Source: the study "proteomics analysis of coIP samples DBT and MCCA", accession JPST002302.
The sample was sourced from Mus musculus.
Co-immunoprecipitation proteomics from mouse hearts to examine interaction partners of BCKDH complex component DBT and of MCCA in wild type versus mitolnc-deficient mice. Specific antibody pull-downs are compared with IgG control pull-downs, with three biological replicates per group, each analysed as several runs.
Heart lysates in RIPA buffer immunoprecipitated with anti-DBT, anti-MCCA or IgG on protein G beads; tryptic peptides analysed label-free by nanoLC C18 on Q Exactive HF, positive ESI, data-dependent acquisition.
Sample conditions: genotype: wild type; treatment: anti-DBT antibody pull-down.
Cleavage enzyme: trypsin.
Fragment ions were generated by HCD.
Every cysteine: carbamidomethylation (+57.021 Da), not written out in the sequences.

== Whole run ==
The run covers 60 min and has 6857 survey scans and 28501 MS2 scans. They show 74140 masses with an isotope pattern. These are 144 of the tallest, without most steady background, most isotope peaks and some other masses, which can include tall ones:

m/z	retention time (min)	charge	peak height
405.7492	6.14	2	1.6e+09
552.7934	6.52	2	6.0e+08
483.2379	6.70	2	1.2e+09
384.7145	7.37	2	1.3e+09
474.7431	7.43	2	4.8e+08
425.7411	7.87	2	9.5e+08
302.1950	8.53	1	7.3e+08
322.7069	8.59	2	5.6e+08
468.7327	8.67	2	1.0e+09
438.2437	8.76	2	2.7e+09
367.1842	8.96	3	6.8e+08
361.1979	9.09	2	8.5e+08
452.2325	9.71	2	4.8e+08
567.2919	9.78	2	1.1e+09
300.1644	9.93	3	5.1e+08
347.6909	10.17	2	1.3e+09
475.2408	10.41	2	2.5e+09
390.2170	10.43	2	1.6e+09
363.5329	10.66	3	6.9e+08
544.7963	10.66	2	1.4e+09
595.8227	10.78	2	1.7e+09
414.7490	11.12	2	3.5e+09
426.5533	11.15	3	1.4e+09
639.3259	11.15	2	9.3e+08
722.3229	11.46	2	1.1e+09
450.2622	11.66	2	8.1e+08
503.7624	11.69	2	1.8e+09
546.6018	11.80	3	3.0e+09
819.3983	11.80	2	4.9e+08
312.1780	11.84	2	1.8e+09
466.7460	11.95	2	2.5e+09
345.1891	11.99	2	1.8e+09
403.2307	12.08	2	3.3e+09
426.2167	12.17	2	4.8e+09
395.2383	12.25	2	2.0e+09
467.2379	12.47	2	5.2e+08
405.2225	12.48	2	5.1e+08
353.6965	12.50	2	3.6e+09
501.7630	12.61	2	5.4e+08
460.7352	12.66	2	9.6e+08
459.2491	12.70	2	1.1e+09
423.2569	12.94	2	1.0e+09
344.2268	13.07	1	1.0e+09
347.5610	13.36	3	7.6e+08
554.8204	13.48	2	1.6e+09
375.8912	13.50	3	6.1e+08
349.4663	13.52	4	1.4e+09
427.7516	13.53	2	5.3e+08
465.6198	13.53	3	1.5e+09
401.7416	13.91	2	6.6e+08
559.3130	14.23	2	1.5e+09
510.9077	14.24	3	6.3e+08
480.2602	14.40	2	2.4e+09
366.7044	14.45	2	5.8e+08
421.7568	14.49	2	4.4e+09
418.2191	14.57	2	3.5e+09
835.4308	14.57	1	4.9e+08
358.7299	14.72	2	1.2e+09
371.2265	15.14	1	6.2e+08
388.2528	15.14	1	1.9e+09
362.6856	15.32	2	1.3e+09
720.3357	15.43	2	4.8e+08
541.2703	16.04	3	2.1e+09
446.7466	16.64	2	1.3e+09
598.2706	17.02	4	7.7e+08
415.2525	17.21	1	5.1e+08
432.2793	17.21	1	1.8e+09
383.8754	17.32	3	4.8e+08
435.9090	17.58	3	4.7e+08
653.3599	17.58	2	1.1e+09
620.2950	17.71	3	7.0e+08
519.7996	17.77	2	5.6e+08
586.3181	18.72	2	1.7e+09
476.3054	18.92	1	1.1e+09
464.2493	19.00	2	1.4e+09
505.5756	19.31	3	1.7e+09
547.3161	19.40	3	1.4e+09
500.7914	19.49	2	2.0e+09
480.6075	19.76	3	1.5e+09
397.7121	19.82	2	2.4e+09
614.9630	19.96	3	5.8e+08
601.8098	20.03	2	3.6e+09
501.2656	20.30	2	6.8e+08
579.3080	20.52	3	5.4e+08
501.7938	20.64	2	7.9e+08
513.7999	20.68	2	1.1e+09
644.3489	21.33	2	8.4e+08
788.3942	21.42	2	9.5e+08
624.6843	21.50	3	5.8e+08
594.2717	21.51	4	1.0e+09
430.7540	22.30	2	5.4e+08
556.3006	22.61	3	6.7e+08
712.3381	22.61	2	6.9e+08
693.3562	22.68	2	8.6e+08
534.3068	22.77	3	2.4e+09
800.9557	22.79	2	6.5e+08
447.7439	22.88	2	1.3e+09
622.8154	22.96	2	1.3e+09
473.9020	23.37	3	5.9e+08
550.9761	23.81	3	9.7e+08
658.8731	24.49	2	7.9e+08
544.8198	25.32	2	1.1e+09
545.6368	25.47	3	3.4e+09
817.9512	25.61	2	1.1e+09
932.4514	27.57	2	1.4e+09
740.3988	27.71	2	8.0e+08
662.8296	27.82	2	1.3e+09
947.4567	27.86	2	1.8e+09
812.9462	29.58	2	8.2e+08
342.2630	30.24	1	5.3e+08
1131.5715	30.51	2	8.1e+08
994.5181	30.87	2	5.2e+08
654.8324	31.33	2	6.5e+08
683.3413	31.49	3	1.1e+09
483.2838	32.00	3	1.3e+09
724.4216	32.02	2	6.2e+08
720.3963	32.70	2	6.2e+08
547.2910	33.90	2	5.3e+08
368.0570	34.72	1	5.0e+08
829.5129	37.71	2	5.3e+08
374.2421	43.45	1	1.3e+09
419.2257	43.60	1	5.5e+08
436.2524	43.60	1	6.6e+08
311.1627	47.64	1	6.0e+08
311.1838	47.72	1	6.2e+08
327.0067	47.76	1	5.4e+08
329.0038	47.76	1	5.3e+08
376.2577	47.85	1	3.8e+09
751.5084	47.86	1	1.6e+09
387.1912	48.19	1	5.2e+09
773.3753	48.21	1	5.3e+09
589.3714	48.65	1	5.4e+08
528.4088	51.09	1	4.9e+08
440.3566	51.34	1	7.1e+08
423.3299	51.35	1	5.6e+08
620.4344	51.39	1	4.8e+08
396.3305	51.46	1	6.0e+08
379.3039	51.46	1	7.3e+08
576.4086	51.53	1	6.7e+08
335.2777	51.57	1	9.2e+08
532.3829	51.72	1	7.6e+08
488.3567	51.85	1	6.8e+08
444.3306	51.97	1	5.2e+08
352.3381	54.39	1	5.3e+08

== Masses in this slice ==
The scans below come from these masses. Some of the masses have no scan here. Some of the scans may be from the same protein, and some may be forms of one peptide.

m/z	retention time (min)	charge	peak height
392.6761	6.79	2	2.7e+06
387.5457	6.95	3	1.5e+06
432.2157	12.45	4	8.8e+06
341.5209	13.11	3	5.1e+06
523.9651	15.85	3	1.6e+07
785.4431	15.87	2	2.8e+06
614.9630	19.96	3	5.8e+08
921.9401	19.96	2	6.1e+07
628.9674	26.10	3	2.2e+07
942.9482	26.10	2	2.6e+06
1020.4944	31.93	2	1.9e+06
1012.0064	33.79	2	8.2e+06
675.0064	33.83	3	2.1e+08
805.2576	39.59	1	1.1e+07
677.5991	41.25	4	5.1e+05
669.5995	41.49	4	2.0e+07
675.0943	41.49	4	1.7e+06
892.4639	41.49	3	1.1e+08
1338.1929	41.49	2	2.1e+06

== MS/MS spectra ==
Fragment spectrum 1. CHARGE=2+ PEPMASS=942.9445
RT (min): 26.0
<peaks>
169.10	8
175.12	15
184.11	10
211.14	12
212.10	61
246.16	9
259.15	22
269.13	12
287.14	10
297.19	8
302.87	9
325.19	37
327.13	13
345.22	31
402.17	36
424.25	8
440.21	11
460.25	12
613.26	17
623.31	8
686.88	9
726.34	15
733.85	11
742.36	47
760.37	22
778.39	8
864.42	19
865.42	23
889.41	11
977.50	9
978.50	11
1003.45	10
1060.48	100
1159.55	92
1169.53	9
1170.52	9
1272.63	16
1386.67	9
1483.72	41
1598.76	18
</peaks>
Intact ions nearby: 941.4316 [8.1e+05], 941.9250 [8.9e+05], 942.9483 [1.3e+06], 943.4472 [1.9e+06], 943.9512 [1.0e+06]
Peaks accounted for:
m/z 175.12: y1 +R
m/z 246.16: y2 +A
m/z 345.22: y3 +V
m/z 460.25: y4 +D
m/z 623.31: y5 +Y
m/z 760.37: y6 +H
m/z 889.41: y7 +E
m/z 1003.45: y8 +N
m/z 1060.48: y9 +G
m/z 1159.55: y10 +V
m/z 1272.63: y11 +I
m/z 1386.67: y12 +N
m/z 1483.72: y13 +P
m/z 742.36: y13^2+
m/z 1598.76: y14 +D
m/z 287.14: b2 +(+42.01)-IM
m/z 402.17: b3 +D
m/z 613.26: b5 +PN
m/z 726.34: b6 +I
m/z 733.85: y13-NH3^2+
m/z 269.13: b2-H2O
m/z 259.15: a2
m/z 184.11: int(PN-CO)
m/z 212.10: int(PN)
m/z 325.19: int(PNI)
m/z 327.13: int(DPN)
m/z 424.25: int(PNIV)
m/z 440.21: int(DPNI)
Leading candidate: (+42.01)-IMDPNIVGNEHYDVAR
How sure: fairly high, 85%
From: ATP synthase F(1) complex catalytic subunit beta, mitochondrial (Atp5f1b, P56480)

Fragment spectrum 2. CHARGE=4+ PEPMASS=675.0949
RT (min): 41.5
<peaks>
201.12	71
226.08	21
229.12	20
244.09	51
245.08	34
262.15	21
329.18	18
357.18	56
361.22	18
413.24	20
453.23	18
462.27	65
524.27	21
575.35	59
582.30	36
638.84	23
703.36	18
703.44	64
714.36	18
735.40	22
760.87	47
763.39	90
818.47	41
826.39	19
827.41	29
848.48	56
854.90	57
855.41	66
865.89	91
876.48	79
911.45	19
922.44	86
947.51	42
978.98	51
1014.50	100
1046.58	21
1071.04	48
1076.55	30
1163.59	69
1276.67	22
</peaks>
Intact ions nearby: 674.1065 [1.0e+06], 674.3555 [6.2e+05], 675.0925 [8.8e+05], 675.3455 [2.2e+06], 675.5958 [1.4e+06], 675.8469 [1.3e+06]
Peaks accounted for: nothing assigned
Leading candidate: unidentified

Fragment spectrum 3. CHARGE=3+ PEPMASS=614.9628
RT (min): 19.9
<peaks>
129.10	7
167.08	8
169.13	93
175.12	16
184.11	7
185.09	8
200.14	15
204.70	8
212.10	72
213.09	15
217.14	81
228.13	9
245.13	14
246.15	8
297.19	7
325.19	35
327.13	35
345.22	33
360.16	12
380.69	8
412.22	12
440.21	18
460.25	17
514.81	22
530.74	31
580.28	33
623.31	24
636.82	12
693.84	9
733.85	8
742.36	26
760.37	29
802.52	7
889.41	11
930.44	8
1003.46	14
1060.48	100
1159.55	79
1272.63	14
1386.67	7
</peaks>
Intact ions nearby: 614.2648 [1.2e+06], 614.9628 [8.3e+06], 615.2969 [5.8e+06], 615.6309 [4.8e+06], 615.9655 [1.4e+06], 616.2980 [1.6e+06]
Against scan 1, the neutral mass is about 42.01 Da lighter. The peaks in common include scan 1's y6, y7, y8, y9, y10, y11, y12 and y13^2+. Moved by the same mass: scan 1's b2 to 245.13, b3 to 360.16.
Peaks accounted for:
m/z 175.12: y1 +R
m/z 246.15: y2 +A
m/z 345.22: y3 +V
m/z 460.25: y4 +D
m/z 623.31: y5 +Y
m/z 760.37: y6 +H
m/z 380.69: y6^2+
m/z 889.41: y7 +E
m/z 1003.46: y8 +N
m/z 1060.48: y9 +G
m/z 530.74: y9^2+
m/z 1159.55: y10 +V
m/z 580.28: y10^2+
m/z 1272.63: y11 +I
m/z 636.82: y11^2+
m/z 1386.67: y12 +N
m/z 693.84: y12^2+
m/z 742.36: y13^2+ +P
m/z 245.13: b2 +IM
m/z 360.16: b3 +D
m/z 733.85: y13-NH3^2+
m/z 217.14: a2
m/z 184.11: int(PN-CO)
m/z 185.09: int(DP-CO)
m/z 200.14: int(NI-CO)
m/z 212.10: int(PN)
m/z 213.09: int(DP)
m/z 228.13: int(NI)
m/z 325.19: int(PNI)
m/z 327.13: int(DPN)
m/z 440.21: int(DPNI)
Leading candidate: IMDPNIVGNEHYDVAR
How sure: high, 99%
From: ATP synthase F(1) complex catalytic subunit beta, mitochondrial (Atp5f1b, P56480)

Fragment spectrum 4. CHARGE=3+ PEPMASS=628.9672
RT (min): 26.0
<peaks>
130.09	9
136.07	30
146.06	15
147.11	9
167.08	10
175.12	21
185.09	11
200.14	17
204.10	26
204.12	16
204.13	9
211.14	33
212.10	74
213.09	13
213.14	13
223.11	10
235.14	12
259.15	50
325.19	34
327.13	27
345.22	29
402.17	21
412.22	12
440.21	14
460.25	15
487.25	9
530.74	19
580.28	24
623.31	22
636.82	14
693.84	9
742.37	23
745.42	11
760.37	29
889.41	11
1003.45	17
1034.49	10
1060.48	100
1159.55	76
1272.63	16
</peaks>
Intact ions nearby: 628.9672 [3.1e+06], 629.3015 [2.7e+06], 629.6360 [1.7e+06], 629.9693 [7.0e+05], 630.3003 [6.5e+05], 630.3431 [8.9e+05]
Same neutral mass as scan 1, at another charge and at about the same time. Recurring here: scan 1's y5, y6, y7, y8, y9, y10, y11 and y13^2+.
Peaks accounted for:
m/z 175.12: y1 +R
m/z 345.22: y3 +VA
m/z 460.25: y4 +D
m/z 623.31: y5 +Y
m/z 760.37: y6 +H
m/z 889.41: y7 +E
m/z 1003.45: y8 +N
m/z 1060.48: y9 +G
m/z 530.74: y9^2+
m/z 1159.55: y10 +V
m/z 580.28: y10^2+
m/z 1272.63: y11 +I
m/z 636.82: y11^2+
m/z 693.84: y12^2+ +N
m/z 742.37: y13^2+ +P
m/z 402.17: b3 +(+42.01)-IMD
m/z 259.15: a2
m/z 185.09: int(DP-CO)
m/z 212.10: int(PN)
m/z 213.09: int(DP)
m/z 325.19: int(PNI)
m/z 327.13: int(DPN)
m/z 440.21: int(DPNI)
m/z 136.07: immonium Y
Leading candidate: (+42.01)-IMDPNIVGNEHYDVAR
How sure: fairly high, 90%
From: ATP synthase F(1) complex catalytic subunit beta, mitochondrial (Atp5f1b, P56480)

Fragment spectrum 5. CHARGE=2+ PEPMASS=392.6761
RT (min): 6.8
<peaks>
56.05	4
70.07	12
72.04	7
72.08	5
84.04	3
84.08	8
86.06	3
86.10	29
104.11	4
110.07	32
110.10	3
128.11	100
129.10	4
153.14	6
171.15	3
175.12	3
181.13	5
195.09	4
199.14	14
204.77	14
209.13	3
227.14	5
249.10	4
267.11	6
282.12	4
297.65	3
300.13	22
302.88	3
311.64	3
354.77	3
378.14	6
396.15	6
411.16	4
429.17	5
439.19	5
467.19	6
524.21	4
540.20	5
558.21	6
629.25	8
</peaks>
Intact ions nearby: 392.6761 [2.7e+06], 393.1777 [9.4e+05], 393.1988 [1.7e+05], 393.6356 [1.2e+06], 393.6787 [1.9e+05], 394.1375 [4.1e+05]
Peaks accounted for:
m/z 300.13: y3 +HGS
m/z 429.17: y4 +E
m/z 558.21: y5 +E
m/z 629.25: y6 +A
m/z 227.14: b2 +(+42.01)-LA
m/z 311.64: b5^2+ +EEH
m/z 282.12: y3-H2O
m/z 411.16: y4-H2O
m/z 540.20: y5-H2O
m/z 209.13: b2-H2O
m/z 128.11: a1
m/z 199.14: a2
m/z 195.09: int(HG)
m/z 249.10: int(EH-H2O)
m/z 267.11: int(EH)
m/z 378.14: int(EEH-H2O)
m/z 396.15: int(EEH)
m/z 467.19: int(AEEH)
m/z 84.04: immonium E-H2O
m/z 86.10: immonium L/I
m/z 110.07: immonium H
Leading candidate: (+42.01)-LAEEHGS
How sure: fairly high, 85%
From: ATP synthase F(1) complex catalytic subunit beta, mitochondrial (Atp5f1b, P56480)

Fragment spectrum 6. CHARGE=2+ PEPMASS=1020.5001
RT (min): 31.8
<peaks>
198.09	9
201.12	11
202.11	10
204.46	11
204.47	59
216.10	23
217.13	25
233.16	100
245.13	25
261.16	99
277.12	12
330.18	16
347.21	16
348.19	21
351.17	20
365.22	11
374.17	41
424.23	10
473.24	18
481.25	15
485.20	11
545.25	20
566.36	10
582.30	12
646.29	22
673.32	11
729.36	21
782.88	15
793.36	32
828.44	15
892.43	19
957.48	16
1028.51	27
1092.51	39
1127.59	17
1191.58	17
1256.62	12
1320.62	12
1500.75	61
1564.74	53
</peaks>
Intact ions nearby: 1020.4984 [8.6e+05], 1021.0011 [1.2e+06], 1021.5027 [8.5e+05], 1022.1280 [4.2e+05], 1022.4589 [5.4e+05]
Peaks accounted for:
m/z 351.17: y3 +M(+15.99)GK
m/z 545.25: y5 +GH
m/z 646.29: y6 +T
m/z 793.36: y7 +F
m/z 892.43: y8 +V
m/z 1092.51: y10 +AE
m/z 1191.58: y11 +V
m/z 1320.62: y12 +Q(+0.98)
m/z 1564.74: y14 +PF
m/z 782.88: y14^2+
m/z 261.16: b2 +FL
m/z 348.19: b3 +S
m/z 424.23: y4-CH4SO
m/z 481.25: y5-CH4SO
m/z 582.30: y6-CH4SO
m/z 729.36: y7-CH4SO
m/z 828.44: y8-CH4SO
m/z 957.48: y9-CH4SO
m/z 1028.51: y10-CH4SO
m/z 1127.59: y11-CH4SO
m/z 1256.62: y12-CH4SO
m/z 1500.75: y14-CH4SO
m/z 330.18: b3-H2O
m/z 233.16: a2
m/z 198.09: int(SQ-H2O)
m/z 201.12: int(LS)
m/z 216.10: int(SQ)
m/z 217.13: int(PF-CO)
m/z 245.13: int(PF)
m/z 277.12: int(FQ(+0.98))
m/z 374.17: int(PFQ(+0.98))
m/z 473.24: int(PFQ(+0.98)V)
m/z 673.32: int(PFQ(+0.98)VAE)
Leading candidate: FLSQPFQ(+0.98)VAEVFTGHM(+15.99)GK
How sure: high, 99%
From: ATP synthase F(1) complex catalytic subunit beta, mitochondrial (Atp5f1b, P56480)

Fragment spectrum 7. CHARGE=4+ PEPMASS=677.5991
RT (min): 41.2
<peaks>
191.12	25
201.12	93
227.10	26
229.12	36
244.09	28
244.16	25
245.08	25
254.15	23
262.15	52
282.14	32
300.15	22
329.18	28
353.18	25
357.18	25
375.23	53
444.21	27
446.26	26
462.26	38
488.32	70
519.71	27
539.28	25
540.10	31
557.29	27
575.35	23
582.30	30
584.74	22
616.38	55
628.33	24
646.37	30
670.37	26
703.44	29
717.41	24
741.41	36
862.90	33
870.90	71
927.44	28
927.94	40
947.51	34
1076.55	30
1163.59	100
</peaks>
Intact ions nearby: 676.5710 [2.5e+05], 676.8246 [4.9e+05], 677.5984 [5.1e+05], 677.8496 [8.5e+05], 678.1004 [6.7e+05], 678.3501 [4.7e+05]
Peaks accounted for:
m/z 262.15: y2 +SR
m/z 462.26: y4 +TV
m/z 575.35: y5 +L
m/z 703.44: y6 +K
m/z 947.51: y8 +ED
m/z 1076.55: y9 +E
m/z 1163.59: y10 +S
m/z 582.30: y10^2+
m/z 870.90: y15^2+
m/z 927.44: y16^2+ +L
m/z 201.12: b2 +SL
m/z 329.18: b3 +Q
m/z 444.21: b4 +D
m/z 557.29: b5 +I
m/z 670.37: b6 +I
m/z 741.41: b7 +A
m/z 539.28: b5-H2O
m/z 229.12: int(DI)
m/z 244.09: int(QD)
m/z 245.08: int(DE)
m/z 357.18: int(LQD)
m/z 927.94: y16^2+ iso1
Leading candidate: SLQDIIAILGM(+31.99)DELSEEDKLTVSR
How sure: fairly high, 85%
From: ATP synthase F(1) complex catalytic subunit beta, mitochondrial (Atp5f1b, P56480)

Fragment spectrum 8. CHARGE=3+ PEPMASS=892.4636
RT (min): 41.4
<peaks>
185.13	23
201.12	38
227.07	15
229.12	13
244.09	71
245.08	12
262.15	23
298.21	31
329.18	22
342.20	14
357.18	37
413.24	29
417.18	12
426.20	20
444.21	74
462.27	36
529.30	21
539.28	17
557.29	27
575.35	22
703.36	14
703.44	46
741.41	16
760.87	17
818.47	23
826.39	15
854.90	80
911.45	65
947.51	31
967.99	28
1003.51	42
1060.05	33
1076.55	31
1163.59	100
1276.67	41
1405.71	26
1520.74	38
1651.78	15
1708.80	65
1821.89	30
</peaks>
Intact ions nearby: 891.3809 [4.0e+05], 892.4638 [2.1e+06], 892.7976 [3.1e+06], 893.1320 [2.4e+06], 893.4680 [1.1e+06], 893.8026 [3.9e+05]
Relative to scan 7, this peptide measures about 32.00 Da lighter. The peaks in common include that scan's b7, y2, y4, y5, y6, y8, y9 and y10. Shifted by that mass, divided by the ion's charge: scan 7's y15^2+ to 854.90, y16^2+ to 911.45.
Peaks accounted for:
m/z 262.15: y2 +SR
m/z 462.27: y4 +TV
m/z 575.35: y5 +L
m/z 703.44: y6 +K
m/z 818.47: y7 +D
m/z 947.51: y8 +E
m/z 1076.55: y9 +E
m/z 1163.59: y10 +S
m/z 1276.67: y11 +L
m/z 1405.71: y12 +E
m/z 703.36: y12^2+
m/z 1520.74: y13 +D
m/z 760.87: y13^2+
m/z 1651.78: y14 +M
m/z 826.39: y14^2+
m/z 1708.80: y15 +G
m/z 854.90: y15^2+
m/z 1821.89: y16 +L
m/z 911.45: y16^2+
m/z 967.99: y17^2+ +I
m/z 1003.51: y18^2+ +A
m/z 1060.05: y19^2+ +I
m/z 201.12: b2 +SL
m/z 329.18: b3 +Q
m/z 444.21: b4 +D
m/z 557.29: b5 +I
m/z 741.41: b7 +IA
m/z 426.20: b4-H2O
m/z 539.28: b5-H2O
m/z 529.30: a5
m/z 185.13: int(IA)
m/z 227.07: int(DE-H2O)
m/z 229.12: int(DI)
m/z 244.09: int(QD)
m/z 245.08: int(DE)
m/z 298.21: int(IIA)
m/z 342.20: int(DII)
m/z 357.18: int(LQD)
m/z 413.24: int(DIIA)
m/z 417.18: int(LGMD)
Leading candidate: SLQDIIAILGMDELSEEDKLTVSR
How sure: high, 99%
From: ATP synthase F(1) complex catalytic subunit beta, mitochondrial (Atp5f1b, P56480)

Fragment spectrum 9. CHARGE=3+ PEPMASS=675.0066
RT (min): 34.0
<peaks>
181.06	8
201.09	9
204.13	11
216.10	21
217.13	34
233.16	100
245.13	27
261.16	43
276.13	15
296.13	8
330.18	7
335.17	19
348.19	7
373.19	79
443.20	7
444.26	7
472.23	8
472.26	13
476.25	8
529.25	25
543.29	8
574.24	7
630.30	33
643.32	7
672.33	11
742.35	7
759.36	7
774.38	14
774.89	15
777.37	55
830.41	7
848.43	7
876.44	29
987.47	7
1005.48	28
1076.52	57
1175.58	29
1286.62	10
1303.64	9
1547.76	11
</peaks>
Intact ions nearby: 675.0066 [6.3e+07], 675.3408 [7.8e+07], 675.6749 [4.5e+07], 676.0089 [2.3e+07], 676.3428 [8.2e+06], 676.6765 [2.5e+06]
Relative to scan 6, the neutral mass is about 16.99 Da lighter. Shared peaks include scan 6's b2 and b3. Moved by the same mass, divided by the ion's charge: that scan's y12 to 1303.64, y14 to 1547.76, y14^2+ to 774.38.
Peaks accounted for:
m/z 204.13: y2 +GK
m/z 335.17: y3 +M
m/z 472.23: y4 +H
m/z 529.25: y5 +G
m/z 630.30: y6 +T
m/z 777.37: y7 +F
m/z 876.44: y8 +V
m/z 1005.48: y9 +E
m/z 1076.52: y10 +A
m/z 1175.58: y11 +V
m/z 1303.64: y12 +Q
m/z 1547.76: y14 +PF
m/z 774.38: y14^2+
m/z 261.16: b2 +FL
m/z 348.19: b3 +S
m/z 476.25: b4 +Q
m/z 848.43: b7 +PFQ
m/z 759.36: y7-H2O
m/z 987.47: y9-H2O
m/z 1286.62: y12-NH3
m/z 643.32: y12-H2O^2+
m/z 330.18: b3-H2O
m/z 830.41: b7-H2O
m/z 233.16: a2
m/z 201.09: int(AE)
m/z 216.10: int(SQ)
m/z 217.13: int(PF-CO)
m/z 245.13: int(PF)
m/z 276.13: int(FQ)
m/z 296.13: int(TGH)
m/z 373.19: int(QPF)
m/z 443.20: int(FTGH)
m/z 472.26: int(PFQV)
m/z 543.29: int(PFQVA)
m/z 672.33: int(PFQVAE)
m/z 774.89: y14^2+ iso1
Leading candidate: FLSQPFQVAEVFTGHMGK
How sure: high, 99%
From: ATP synthase F(1) complex catalytic subunit beta, mitochondrial (Atp5f1b, P56480)

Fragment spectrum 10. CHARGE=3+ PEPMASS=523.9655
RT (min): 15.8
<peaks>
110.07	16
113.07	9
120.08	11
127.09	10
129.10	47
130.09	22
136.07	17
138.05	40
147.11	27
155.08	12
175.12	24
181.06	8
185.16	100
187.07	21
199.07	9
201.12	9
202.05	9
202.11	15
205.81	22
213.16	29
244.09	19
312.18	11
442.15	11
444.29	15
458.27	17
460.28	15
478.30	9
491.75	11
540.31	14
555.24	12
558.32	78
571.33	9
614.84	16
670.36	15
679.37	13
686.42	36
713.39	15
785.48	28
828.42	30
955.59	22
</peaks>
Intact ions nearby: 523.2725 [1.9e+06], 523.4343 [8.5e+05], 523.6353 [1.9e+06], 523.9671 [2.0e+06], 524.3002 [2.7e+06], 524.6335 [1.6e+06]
Peaks accounted for:
m/z 147.11: y1 +K
m/z 558.32: y6
m/z 686.42: y7 +K
m/z 785.48: y8 +V
m/z 955.59: y10 +GL
m/z 478.30: y10^2+
m/z 571.33: y12^2+ +GE
m/z 614.84: y13^2+ +S
m/z 679.37: y14^2+ +E
m/z 213.16: b2 +LV
m/z 129.10: y1-H2O
m/z 130.09: y1-NH3
m/z 540.31: y6-H2O
m/z 670.36: y14-H2O^2+
m/z 185.16: a2
m/z 127.09: int(PG-CO)
m/z 155.08: int(PG)
m/z 187.07: int(GE)
m/z 201.12: int(SL)
m/z 244.09: int(GEG)
Leading candidate: LVESGEGLVKPGGSLK
How sure: high, 99%
From: a variant or close relative of Ig-like domain-containing protein (Q9D8L4)

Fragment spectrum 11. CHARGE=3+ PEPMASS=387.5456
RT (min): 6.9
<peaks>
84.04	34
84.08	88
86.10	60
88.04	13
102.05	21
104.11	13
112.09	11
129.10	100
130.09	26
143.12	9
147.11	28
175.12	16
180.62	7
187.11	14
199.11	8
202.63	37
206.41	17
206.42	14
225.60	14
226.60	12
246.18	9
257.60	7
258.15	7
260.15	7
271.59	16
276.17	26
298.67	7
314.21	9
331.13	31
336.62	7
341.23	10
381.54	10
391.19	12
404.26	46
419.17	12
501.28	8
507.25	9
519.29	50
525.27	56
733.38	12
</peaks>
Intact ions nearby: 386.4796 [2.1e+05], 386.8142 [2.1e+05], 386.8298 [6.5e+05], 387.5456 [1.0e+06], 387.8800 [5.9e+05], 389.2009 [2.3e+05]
Peaks accounted for:
m/z 147.11: y1 +K
m/z 404.26: y3 +TR
m/z 202.63: y3^2+
m/z 519.29: y4 +D
m/z 260.15: y4^2+
m/z 733.38: y6 +DV
m/z 129.10: y1-H2O
m/z 130.09: y1-NH3
m/z 501.28: y4-H2O
m/z 525.27: b5-H2O
m/z 102.05: a1
m/z 381.54: prec-H2O^3+
m/z 258.15: int(TR)
m/z 84.04: immonium E-H2O
m/z 84.08: immonium K-NH3
m/z 86.10: immonium L/I
m/z 88.04: immonium D
m/z 112.09: immonium R-NH3
Leading candidate: EGLKDVDTRK
How sure: fairly high, 90%
From: Iron-sulfur clusters transporter ABCB7, mitochondrial (Abcb7, Q61102)

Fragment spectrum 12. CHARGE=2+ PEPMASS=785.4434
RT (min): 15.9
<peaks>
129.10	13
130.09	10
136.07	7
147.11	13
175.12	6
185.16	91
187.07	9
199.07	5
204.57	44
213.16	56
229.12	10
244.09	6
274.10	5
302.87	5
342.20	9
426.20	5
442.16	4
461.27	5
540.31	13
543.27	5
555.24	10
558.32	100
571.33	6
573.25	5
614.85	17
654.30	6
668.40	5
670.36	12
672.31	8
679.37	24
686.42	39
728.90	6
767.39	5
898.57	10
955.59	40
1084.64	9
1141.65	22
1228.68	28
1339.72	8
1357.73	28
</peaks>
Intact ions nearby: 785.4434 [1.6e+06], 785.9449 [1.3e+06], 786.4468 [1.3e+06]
The same neutral mass as scan 10, in a different charge state and at about the same time. The peaks in common include scan 10's b2, y1, y6, y7, y10, y12^2+, y13^2+ and y14^2+.
Peaks accounted for:
m/z 147.11: y1 +K
m/z 461.27: y5
m/z 558.32: y6 +P
m/z 686.42: y7 +K
m/z 898.57: y9 +LV
m/z 955.59: y10 +G
m/z 1084.64: y11 +E
m/z 1141.65: y12 +G
m/z 571.33: y12^2+
m/z 1228.68: y13 +S
m/z 614.85: y13^2+
m/z 1357.73: y14 +E
m/z 679.37: y14^2+
m/z 728.90: y15^2+ +V
m/z 213.16: b2 +LV
m/z 342.20: b3 +E
m/z 672.31: b7
m/z 129.10: y1-H2O
m/z 130.09: y1-NH3
m/z 540.31: y6-H2O
m/z 668.40: y7-H2O
m/z 1339.72: y14-H2O
m/z 670.36: y14-H2O^2+
m/z 654.30: b7-H2O
m/z 767.39: b8-H2O
m/z 185.16: a2
m/z 187.07: int(GE)
m/z 229.12: int(VE)
m/z 244.09: int(GEG)
m/z 274.10: int(ESG)
Leading candidate: LVESGEGLVKPGGSLK
How sure: high, 99%
From: a variant or close relative of Ig-like domain-containing protein (Q9D8L4)

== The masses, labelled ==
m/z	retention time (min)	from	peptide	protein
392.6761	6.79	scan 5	(+42.01)-LAEEHGS	Atp5f1b
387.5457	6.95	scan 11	EGLKDVDTRK	Abcb7
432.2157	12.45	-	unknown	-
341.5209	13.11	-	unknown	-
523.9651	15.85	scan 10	LVESGEGLVKPGGSLK	a variant or close relative of Ig-like domain-containing protein (Q9D8L4)
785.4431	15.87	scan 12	LVESGEGLVKPGGSLK	a variant or close relative of Ig-like domain-containing protein (Q9D8L4)
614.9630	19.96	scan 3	IMDPNIVGNEHYDVAR	Atp5f1b
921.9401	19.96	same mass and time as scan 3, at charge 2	IMDPNIVGNEHYDVAR	Atp5f1b
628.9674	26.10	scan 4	(+42.01)-IMDPNIVGNEHYDVAR	Atp5f1b
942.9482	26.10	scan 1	(+42.01)-IMDPNIVGNEHYDVAR	Atp5f1b
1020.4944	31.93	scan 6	FLSQPFQ(+0.98)VAEVFTGHM(+15.99)GK	Atp5f1b
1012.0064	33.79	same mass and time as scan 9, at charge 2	FLSQPFQVAEVFTGHMGK	Atp5f1b
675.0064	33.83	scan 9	FLSQPFQVAEVFTGHMGK	Atp5f1b
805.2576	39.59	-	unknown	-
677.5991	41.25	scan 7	SLQDIIAILGM(+31.99)DELSEEDKLTVSR	Atp5f1b
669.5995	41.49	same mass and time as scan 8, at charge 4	SLQDIIAILGMDELSEEDKLTVSR	Atp5f1b
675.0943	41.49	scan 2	unknown	-
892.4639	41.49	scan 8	SLQDIIAILGMDELSEEDKLTVSR	Atp5f1b
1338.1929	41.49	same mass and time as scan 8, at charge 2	SLQDIIAILGMDELSEEDKLTVSR	Atp5f1b

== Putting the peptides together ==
- Scans 1, 3, 4, 5, 6, 7, 8 and 9: 4 peptides of ATP synthase F(1) complex catalytic subunit beta, mitochondrial (Atp5f1b, P56480). These scans cover residues 407-422, 433-456, 463-480 and 523-529 of its 529 residues.